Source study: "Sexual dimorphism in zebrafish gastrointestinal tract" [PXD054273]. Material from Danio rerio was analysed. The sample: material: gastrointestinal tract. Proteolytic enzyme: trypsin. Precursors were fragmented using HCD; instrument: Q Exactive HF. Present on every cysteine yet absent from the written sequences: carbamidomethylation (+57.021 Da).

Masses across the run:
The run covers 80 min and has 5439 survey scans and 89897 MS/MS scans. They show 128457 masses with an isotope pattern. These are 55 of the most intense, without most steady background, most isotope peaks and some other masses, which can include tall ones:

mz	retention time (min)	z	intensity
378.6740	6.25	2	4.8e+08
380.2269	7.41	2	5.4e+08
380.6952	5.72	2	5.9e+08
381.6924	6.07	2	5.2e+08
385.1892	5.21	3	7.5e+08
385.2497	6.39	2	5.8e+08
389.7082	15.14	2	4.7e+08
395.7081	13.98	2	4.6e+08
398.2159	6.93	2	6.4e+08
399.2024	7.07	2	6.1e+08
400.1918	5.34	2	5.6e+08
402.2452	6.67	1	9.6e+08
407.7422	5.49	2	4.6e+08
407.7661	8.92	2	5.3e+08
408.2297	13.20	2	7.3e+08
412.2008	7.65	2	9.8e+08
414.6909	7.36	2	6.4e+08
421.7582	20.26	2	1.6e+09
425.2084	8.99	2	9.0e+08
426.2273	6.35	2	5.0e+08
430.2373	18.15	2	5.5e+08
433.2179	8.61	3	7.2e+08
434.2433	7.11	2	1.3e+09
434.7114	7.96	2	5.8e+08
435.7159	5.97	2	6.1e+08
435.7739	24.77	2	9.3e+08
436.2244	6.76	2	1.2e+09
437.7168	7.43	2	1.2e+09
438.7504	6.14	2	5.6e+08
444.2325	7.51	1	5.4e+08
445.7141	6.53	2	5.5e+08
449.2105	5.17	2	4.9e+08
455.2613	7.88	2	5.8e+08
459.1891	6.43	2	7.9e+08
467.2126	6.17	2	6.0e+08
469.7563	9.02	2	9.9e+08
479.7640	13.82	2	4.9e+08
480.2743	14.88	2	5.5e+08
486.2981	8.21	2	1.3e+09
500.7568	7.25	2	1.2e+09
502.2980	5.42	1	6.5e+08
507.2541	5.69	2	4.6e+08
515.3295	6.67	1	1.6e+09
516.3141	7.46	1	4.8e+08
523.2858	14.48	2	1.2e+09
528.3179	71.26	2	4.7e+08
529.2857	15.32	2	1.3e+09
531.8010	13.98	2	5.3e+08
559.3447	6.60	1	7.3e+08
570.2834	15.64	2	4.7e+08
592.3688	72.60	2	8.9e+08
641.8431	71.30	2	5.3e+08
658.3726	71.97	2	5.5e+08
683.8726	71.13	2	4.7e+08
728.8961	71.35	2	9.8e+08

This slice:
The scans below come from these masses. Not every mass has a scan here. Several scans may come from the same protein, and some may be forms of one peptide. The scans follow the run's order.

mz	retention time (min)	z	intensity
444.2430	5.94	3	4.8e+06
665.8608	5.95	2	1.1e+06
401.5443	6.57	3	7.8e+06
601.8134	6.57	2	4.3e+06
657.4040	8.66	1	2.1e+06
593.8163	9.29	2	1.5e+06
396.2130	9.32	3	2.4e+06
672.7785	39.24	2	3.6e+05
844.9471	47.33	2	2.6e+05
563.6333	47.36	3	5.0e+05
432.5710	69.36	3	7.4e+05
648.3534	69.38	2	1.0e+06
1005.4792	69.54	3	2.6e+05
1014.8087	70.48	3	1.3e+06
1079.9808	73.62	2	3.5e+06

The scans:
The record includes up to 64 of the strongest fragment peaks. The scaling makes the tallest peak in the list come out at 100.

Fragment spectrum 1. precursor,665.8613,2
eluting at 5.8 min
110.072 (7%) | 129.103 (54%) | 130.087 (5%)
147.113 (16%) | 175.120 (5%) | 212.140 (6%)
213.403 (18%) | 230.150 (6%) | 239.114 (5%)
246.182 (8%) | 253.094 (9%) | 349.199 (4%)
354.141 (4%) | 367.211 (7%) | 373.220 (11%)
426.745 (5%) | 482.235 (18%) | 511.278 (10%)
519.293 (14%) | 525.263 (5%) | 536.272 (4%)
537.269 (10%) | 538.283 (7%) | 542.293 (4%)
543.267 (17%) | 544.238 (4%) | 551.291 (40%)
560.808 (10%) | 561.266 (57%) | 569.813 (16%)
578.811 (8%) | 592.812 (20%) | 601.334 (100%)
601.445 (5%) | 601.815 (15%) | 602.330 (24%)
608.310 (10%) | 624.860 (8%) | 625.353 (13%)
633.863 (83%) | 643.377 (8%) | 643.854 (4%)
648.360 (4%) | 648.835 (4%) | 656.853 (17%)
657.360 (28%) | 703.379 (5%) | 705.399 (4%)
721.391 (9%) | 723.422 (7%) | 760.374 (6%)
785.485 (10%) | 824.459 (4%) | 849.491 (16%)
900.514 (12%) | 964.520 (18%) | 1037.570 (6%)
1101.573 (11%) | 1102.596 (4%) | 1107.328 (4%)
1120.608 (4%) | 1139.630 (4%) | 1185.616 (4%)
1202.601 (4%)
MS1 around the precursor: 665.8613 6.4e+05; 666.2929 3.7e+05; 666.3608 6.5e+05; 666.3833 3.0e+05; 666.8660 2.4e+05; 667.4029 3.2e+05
Proposed peptide: KTHDKITNM[Oxidation]VK
ID confidence: very high, 99%
Annotation: 110.072 Imm-H, 129.103 y1-H2O, 130.087 y1-NH3, 147.113 y1, 212.140 b2-H2O, 230.150 b2, 246.182 y2, 349.199 b3-H2O, 354.141 THD internal, 367.211 b3, 482.235 b4, 519.293 y9-CH4SO++, 542.293 y9-H2O++, 543.267 b9++, 551.291 y9++, 569.813 y10-CH4SO++, 592.812 b10++, 601.815 y10++, 608.310 y5, 633.863 p-CH4SO++, 656.853 p-H2O++, 657.360 p-NH3++, 703.379 y6-H2O, 705.399 b6-H2O, 721.391 y6, 723.422 b6, 785.485 y7-CH4SO, 824.459 b7, 849.491 y7, 900.514 y8-CH4SO, 964.520 y8, 1037.570 y9-CH4SO, 1101.573 y9, 1120.608 b10-CH4SO, 1185.616 y10-NH3, 1202.601 y10

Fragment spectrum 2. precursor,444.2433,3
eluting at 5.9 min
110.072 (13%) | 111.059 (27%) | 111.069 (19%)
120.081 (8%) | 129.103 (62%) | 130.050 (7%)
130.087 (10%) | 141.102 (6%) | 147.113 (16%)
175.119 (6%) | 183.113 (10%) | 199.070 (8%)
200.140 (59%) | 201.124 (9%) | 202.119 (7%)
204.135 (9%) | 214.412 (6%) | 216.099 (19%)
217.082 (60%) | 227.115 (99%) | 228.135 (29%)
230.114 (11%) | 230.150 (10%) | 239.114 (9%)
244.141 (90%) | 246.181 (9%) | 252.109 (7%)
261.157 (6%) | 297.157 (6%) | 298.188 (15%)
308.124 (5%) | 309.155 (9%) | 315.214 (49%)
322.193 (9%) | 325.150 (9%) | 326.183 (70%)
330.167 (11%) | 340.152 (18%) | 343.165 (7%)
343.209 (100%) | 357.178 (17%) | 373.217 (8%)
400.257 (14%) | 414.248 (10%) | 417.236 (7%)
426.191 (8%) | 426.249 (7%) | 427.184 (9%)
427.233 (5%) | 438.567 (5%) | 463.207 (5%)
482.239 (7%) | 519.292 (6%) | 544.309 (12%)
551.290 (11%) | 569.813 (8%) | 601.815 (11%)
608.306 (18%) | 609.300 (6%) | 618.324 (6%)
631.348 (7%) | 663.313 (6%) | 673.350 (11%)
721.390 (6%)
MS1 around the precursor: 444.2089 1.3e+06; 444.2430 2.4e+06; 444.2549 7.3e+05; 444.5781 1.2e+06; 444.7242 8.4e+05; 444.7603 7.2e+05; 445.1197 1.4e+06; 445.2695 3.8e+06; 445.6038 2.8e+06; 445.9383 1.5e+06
Same neutral mass as scan 1, at another charge and at about the same time. The peaks in common include scan 1's b2, b4, y1, y2, y5, y6, y9++ and y10++.
Proposed peptide: KTHDKITNM[Oxidation]VK
ID confidence: high, 90%
Annotation: 110.072 Imm-H, 129.103 y1-H2O, 130.087 y1-NH3, 147.113 y1, 230.150 b2, 246.181 y2, 297.157 b5-NH3++, 438.567 p-NH3+++, 482.239 b4, 519.292 y9-CH4SO++, 544.309 y5-CH4SO, 551.290 y9++, 569.813 y10-CH4SO++, 601.815 y10++, 608.306 y5, 721.390 y6

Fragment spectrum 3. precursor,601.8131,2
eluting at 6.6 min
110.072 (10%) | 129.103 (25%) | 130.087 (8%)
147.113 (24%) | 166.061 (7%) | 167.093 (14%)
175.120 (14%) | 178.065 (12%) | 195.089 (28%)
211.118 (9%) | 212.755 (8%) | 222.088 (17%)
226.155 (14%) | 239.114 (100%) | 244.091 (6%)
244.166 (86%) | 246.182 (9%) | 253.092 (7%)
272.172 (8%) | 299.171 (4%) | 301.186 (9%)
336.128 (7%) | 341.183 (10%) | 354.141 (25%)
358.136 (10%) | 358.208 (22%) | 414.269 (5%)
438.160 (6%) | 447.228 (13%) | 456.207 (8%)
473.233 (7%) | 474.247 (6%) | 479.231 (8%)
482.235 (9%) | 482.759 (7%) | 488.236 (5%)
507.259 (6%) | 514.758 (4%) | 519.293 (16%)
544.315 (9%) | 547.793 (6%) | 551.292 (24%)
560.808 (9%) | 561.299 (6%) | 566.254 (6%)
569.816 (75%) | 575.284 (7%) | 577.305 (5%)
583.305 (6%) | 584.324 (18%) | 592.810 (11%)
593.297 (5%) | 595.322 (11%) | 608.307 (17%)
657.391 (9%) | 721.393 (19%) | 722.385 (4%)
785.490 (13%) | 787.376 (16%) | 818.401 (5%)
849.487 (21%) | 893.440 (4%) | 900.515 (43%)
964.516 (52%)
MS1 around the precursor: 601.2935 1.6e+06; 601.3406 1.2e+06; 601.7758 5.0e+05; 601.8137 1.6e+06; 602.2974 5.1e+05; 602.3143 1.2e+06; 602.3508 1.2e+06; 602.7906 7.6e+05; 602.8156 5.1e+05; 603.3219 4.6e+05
Compared with scan 1, this peptide measures about 128.10 Da lighter. The peaks in common include scan 1's y1, y2, y5, y6, y7, y8 and y9++. Moved by the same mass, divided by the ion's charge: that scan's b3 to 239.114 (b2 here), b4 to 354.141 (b3 here), b6 to 595.322 (b5 here), b9++ to 479.231 (b8++ here).
Proposed peptide: THDKITNM[Oxidation]VK
ID confidence: very high, 99%
Annotation: 110.072 Imm-H, 129.103 y1-H2O, 130.087 y1-NH3, 147.113 y1, 211.118 a2, 239.114 b2, 246.182 y2, 336.128 b3-H2O, 354.141 b3, 474.247 y8-NH3++, 479.231 b8++, 482.235 b4, 482.759 y8++, 507.259 y4, 519.293 y9-CH4SO++, 551.292 y9++, 569.816 p-CH4SO++, 577.305 b5-H2O, 592.810 p-H2O++, 593.297 p-NH3++, 595.322 b5, 608.307 y5, 657.391 y6-CH4SO, 721.393 y6, 785.490 y7-CH4SO, 849.487 y7, 900.515 y8-CH4SO, 964.516 y8

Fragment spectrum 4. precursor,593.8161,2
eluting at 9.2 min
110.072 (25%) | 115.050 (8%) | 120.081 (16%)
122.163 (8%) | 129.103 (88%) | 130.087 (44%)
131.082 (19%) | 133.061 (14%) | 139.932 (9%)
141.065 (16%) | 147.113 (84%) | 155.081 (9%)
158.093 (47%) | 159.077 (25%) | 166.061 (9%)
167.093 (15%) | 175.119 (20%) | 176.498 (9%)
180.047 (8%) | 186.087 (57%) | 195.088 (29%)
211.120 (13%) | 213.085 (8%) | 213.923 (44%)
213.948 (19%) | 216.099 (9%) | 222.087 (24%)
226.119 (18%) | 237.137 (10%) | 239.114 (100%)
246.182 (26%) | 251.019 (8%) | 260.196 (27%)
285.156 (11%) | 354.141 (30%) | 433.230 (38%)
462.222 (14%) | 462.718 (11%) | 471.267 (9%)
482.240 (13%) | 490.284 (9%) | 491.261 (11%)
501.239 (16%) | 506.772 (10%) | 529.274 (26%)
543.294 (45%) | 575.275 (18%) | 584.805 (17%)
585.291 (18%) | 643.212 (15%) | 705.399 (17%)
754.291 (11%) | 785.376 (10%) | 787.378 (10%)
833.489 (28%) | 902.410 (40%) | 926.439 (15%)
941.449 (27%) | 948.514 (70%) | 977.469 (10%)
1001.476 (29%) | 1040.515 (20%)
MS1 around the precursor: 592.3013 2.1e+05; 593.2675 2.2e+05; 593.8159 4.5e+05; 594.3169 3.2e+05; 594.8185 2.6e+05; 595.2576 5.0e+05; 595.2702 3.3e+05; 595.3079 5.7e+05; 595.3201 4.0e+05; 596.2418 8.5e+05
Compared with scan 3, this peptide measures about 15.99 Da lighter. The peaks in common include scan 3's b2, b3, b4, y1 and y2. Shifted by that mass, divided by the ion's charge: scan 3's y4 to 491.261, y6 to 705.399, y7 to 833.489, y8 to 948.514, y9++ to 543.294.
Proposed peptide: THDKITNMVK
ID confidence: very high, 99%
Annotation: 110.072 Imm-H, 129.103 y1-H2O, 130.087 y1-NH3, 147.113 y1, 211.120 a2, 216.099 TN internal, 239.114 b2, 246.182 y2, 354.141 b3, 462.222 b8-H2O++, 462.718 b8-NH3++, 482.240 b4, 491.261 y4, 543.294 y9++, 575.275 y5-NH3, 584.805 p-H2O++, 705.399 y6, 833.489 y7, 941.449 b8, 948.514 y8, 1040.515 b9

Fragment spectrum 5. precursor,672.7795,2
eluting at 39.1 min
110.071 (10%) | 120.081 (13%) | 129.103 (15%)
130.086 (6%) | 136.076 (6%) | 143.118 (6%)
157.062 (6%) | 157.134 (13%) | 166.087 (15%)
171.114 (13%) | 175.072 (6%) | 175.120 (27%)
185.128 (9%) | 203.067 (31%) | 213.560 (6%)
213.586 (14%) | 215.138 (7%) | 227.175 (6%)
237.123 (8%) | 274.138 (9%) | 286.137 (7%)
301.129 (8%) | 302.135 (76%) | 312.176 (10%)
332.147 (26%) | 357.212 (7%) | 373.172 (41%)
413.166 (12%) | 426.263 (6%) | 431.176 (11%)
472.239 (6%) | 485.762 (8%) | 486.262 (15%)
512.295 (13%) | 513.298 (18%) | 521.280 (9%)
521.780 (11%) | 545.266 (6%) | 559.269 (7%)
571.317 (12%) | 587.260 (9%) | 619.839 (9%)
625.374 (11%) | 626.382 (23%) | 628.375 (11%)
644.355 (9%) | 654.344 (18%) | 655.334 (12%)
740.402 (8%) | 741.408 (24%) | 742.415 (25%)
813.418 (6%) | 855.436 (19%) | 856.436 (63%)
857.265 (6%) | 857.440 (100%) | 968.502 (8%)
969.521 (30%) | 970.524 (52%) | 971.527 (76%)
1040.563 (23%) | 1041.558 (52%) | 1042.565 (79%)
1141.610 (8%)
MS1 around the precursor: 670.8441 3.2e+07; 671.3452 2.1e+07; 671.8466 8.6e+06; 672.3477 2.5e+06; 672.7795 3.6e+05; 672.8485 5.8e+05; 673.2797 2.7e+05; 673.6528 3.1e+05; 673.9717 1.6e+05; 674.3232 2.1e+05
Proposed peptide: no peptide assigned

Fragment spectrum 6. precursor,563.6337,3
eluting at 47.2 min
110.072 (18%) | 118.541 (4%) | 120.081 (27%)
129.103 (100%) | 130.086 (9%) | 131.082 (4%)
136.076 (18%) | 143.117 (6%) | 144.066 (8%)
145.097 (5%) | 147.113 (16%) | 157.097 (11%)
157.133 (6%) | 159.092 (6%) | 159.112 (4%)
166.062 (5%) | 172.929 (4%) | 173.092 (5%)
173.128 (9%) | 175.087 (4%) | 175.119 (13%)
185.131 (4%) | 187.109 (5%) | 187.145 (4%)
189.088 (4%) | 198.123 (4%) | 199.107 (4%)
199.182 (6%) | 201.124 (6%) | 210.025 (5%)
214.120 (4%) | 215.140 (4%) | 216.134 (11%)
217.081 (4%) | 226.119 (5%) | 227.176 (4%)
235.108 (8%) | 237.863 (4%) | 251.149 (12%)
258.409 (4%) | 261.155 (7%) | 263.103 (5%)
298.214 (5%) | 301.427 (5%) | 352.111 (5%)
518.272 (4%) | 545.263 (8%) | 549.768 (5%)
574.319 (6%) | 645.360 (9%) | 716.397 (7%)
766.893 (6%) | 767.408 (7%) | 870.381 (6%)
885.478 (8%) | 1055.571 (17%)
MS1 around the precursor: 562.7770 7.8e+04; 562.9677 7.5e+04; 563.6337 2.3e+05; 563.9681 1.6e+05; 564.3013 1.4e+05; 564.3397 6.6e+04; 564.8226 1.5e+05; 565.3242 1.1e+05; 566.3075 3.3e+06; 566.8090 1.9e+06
Proposed peptide: GVDFSKPEIAAAEINK
ID confidence: high, 90%
Annotation: 120.081 Imm-F, 129.103 a2, 130.086 y1-NH3, 131.082 y2++, 147.113 y1, 157.097 b2, 157.133 IA-CO internal, 185.131 IA internal, 198.123 SK-H2O internal, 214.120 AAA internal, 216.134 SK internal, 235.108 FS internal, 261.155 y2, 263.103 DF internal, 574.319 y5, 645.360 y6, 716.397 y7, 766.893 y14++, 1055.571 y10

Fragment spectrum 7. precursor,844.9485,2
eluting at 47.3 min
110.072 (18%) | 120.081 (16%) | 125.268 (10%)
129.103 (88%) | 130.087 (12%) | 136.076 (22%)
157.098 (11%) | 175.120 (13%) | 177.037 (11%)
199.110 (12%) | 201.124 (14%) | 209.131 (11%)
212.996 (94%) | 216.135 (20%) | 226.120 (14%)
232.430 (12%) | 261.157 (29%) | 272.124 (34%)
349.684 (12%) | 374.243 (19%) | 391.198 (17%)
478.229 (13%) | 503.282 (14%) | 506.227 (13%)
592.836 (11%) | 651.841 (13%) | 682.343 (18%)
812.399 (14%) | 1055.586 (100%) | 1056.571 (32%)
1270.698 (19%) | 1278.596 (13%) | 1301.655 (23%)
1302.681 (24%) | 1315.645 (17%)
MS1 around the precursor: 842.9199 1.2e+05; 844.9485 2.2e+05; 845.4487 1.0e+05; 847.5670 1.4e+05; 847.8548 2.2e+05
The same neutral mass as scan 6, in a different charge state and at about the same time. Shared peaks include scan 6's b2, y2 and y10.
Proposed peptide: GVDFSKPEIAAAEINK
ID confidence: very high, 99%
Annotation: 120.081 Imm-F, 129.103 a2, 130.087 y1-NH3, 157.098 b2, 216.135 SK internal, 261.157 y2, 272.124 b3, 374.243 y3, 478.229 a5, 503.282 y4, 506.227 b5, 1055.586 y10, 1270.698 y12, 1315.645 b13

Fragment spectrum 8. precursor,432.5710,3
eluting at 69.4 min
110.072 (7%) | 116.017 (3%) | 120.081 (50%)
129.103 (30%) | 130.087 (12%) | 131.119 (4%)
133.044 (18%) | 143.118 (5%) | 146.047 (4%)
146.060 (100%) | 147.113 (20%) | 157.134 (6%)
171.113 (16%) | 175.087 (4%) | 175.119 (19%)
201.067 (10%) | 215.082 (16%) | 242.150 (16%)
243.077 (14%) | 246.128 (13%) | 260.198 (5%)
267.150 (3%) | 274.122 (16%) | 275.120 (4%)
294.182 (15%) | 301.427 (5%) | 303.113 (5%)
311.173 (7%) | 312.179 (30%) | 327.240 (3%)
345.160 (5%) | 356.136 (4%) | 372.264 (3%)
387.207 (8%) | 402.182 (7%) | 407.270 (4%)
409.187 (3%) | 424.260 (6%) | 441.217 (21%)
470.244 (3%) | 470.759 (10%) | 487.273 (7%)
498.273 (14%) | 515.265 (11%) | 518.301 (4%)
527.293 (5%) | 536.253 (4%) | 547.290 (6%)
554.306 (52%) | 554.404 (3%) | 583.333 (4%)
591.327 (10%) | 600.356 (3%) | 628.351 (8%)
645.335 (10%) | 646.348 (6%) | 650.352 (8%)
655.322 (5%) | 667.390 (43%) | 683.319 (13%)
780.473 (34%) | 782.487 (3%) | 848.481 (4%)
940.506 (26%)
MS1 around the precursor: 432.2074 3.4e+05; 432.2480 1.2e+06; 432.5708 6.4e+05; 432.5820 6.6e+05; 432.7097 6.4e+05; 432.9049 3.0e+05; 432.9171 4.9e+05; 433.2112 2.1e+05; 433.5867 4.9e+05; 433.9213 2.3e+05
Proposed peptide: DGFKVVDQFLK
ID confidence: very high, 99%
Annotation: 120.081 Imm-F, 129.103 y1-H2O, 130.087 y1-NH3, 147.113 y1, 260.198 y2, 407.270 y3, 518.301 y4-NH3, 547.290 b5, 628.351 b6-H2O, 650.352 y5, 848.481 y7
Likely interfering peptide: LGALCLLLEHR, charge 3, m/z 432.25; its peaks: 171.113 b2, 175.119 y1, 242.150 b3, 312.179 y2, 515.265 b5, 554.306 y4, 667.390 y5, 780.473 y6, 940.506 y7

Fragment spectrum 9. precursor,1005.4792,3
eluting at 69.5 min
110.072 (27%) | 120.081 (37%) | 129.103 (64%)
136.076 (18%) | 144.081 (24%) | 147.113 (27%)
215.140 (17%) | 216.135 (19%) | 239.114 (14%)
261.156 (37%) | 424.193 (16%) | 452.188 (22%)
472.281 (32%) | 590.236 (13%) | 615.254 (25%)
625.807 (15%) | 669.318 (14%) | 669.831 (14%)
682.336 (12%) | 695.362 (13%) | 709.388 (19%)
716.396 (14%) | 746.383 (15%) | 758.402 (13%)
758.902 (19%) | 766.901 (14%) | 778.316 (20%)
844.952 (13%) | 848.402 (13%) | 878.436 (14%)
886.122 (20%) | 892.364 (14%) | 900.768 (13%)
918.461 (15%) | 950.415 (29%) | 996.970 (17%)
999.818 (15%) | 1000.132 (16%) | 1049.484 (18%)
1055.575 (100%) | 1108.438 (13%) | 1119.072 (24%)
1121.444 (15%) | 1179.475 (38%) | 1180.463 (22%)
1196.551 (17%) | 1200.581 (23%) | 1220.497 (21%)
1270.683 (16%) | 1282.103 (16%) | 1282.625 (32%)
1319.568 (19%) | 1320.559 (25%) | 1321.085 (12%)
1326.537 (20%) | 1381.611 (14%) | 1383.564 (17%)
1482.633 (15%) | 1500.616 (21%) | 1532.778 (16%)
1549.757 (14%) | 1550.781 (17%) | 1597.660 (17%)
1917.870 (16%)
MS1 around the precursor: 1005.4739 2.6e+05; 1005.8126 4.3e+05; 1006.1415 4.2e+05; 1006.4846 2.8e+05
Compared with scan 7, this peptide measures about 1325.53 Da heavier. Recurring here: scan 7's y2 and y10. Moved by the same mass: scan 7's b2 to 1482.633 (b13 here), b3 to 1597.660 (b14 here).
Proposed peptide: DAQHYYNSEAFGVDFSKPEIAAAEINK
ID confidence: very high, 99%
Annotation: 110.072 Imm-H, 120.081 Imm-F, 129.103 y1-H2O, 136.076 Imm-Y, 147.113 y1, 216.135 SK internal, 261.156 y2, 424.193 a4, 452.188 b4, 590.236 b10++, 615.254 b5, 709.388 y13++, 716.396 y7, 758.402 y14-NH3++, 758.902 y14-NH3++ iso1, 766.901 y14++, 778.316 b6, 844.952 y16++, 892.364 b7, 900.768 y24+++, 999.818 p-NH3+++, 1055.575 y10, 1108.438 b9, 1119.072 y21++, 1179.475 b10, 1200.581 y22++, 1321.085 b24++, 1326.537 b11, 1383.564 b12, 1482.633 b13, 1532.778 y14, 1597.660 b14

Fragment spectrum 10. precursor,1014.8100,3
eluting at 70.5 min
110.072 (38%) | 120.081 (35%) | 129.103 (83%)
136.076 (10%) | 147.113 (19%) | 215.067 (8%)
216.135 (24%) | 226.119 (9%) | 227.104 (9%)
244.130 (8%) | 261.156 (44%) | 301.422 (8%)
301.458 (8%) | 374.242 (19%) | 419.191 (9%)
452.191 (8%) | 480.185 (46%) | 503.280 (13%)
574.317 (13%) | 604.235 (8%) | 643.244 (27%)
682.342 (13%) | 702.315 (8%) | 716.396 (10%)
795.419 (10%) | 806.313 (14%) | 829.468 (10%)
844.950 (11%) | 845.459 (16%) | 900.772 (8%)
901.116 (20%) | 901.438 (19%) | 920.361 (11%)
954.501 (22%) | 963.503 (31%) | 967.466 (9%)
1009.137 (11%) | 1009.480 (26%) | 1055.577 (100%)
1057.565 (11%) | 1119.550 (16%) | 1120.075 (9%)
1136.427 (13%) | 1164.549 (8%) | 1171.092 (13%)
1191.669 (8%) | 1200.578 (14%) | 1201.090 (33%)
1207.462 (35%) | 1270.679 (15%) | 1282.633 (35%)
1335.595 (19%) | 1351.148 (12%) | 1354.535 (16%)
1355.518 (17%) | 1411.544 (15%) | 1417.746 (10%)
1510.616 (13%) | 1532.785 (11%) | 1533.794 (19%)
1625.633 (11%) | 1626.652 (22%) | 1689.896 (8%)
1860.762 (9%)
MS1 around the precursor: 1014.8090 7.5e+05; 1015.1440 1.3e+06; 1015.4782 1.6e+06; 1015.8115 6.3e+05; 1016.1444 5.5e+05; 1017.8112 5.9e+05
Proposed peptide: [Formyl]-DAQHYYNSEAFGVDFSKPEIAAAEINK
ID confidence: low, 45%
Annotation: 110.072 Imm-H, 120.081 Imm-F, 129.103 y1-H2O, 136.076 Imm-Y, 147.113 y1, 215.067 b2, 216.135 SK internal, 227.104 PE internal, 244.130 y2-NH3, 261.156 y2, 374.242 y3, 419.191 FGVD internal, 452.191 a4, 480.185 b4, 503.280 y4, 574.317 y5, 604.235 b10++, 643.244 b5, 716.396 y7, 806.313 b6, 829.468 y8, 844.950 y16++, 845.459 y16++ iso1, 900.772 y24+++, 920.361 b7, 1009.137 p-NH3+++, 1009.480 p-NH3+++ iso1, 1055.577 y10, 1136.427 b9, 1200.578 y22++, 1201.090 y22++ iso1, 1207.462 b10, 1270.679 y12, 1354.535 b11, 1411.544 b12, 1417.746 y13, 1510.616 b13, 1532.785 y14, 1533.794 y14 iso1, 1625.633 b14

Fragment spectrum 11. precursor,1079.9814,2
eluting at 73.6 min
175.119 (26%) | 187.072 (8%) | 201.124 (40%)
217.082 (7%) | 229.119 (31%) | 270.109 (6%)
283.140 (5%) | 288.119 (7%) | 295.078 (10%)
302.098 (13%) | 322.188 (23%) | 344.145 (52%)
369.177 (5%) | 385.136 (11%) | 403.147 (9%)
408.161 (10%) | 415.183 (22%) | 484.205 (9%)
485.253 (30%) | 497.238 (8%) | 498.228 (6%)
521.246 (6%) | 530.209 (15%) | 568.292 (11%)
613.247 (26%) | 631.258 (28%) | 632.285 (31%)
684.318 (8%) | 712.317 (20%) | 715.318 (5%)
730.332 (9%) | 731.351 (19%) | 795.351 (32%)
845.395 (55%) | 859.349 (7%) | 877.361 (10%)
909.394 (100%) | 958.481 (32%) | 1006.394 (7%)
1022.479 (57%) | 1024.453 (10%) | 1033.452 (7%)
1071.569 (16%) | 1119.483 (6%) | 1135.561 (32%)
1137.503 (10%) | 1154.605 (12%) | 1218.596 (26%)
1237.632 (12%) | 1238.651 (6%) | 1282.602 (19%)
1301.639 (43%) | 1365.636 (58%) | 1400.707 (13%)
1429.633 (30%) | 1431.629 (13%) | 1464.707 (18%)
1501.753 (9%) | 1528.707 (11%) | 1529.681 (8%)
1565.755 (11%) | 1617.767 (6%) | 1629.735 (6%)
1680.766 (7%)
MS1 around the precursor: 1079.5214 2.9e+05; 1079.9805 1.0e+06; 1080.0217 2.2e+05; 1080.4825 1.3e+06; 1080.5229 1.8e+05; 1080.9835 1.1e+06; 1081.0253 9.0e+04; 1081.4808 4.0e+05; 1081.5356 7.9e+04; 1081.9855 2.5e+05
Proposed peptide: DLDADTVMM[Dioxidation]LINYM[Oxidation]YFR
ID confidence: low, 60%
Also possible: DLDADTVM[Dioxidation]MLINYM[Oxidation]YFR - very low, 30%
Annotation (first sequence): 175.119 y1, 187.072 DA internal, 201.124 a2, 217.082 DT internal, 229.119 b2, 270.109 ADT-H2O internal, 288.119 ADT internal, 295.078 MM[Dioxidation] internal, 302.098 DAD internal, 322.188 y2, 344.145 b3, 403.147 DADT internal, 408.161 MM[Dioxidation]L internal, 415.183 b4, 485.253 y3, 521.246 MM[Dioxidation]LI internal, 530.209 b5, 568.292 y4-CH4SO, 613.247 b6-H2O, 631.258 b6, 632.285 y4, 712.317 b7-H2O, 715.318 y10++, 730.332 b7, 731.351 y5-CH4SO, 795.351 y5, 845.395 y6-CH4SO, 909.394 y6, 958.481 y7-CH4SO, 1006.394 b9-H2O, 1022.479 y7, 1071.569 y8-CH4SO, 1135.561 y8, 1365.636 y10-CH4SO, 1429.633 y10, 1464.707 y11-CH4SO, 1528.707 y11, 1565.755 y12-CH4SO

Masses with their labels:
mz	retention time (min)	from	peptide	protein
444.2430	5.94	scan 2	KTHDKITNM[Oxidation]VK	serpina1
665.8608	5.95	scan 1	KTHDKITNM[Oxidation]VK	serpina1
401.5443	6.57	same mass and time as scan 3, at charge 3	THDKITNM[Oxidation]VK	serpina1
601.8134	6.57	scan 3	THDKITNM[Oxidation]VK	serpina1
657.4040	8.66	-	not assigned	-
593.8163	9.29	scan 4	THDKITNMVK	serpina1
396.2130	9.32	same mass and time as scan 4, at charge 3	THDKITNMVK	serpina1
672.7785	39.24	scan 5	not assigned	-
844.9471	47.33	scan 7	GVDFSKPEIAAAEINK	serpina1
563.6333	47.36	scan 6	GVDFSKPEIAAAEINK	serpina1
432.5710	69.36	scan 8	DGFKVVDQFLK	serpina1
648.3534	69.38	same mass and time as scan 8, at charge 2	DGFKVVDQFLK	serpina1
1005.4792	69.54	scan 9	DAQHYYNSEAFGVDFSKPEIAAAEINK	serpina1
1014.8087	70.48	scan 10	[Formyl]-DAQHYYNSEAFGVDFSKPEIAAAEINK (only a guess)	serpina1, if the peptide is right
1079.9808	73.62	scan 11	DLDADTVMM[Dioxidation]LINYM[Oxidation]YFR (site uncertain)	serpina1

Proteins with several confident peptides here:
- Scans 1, 2, 3, 4, 6, 7, 8, 9 and 11: 6 peptides of Alpha-1-antitrypsin precursor (serpina1, Q5SPJ4). These scans cover residues 158-195 and 200-227 of its 429 residues. Scan 10 may belong here too.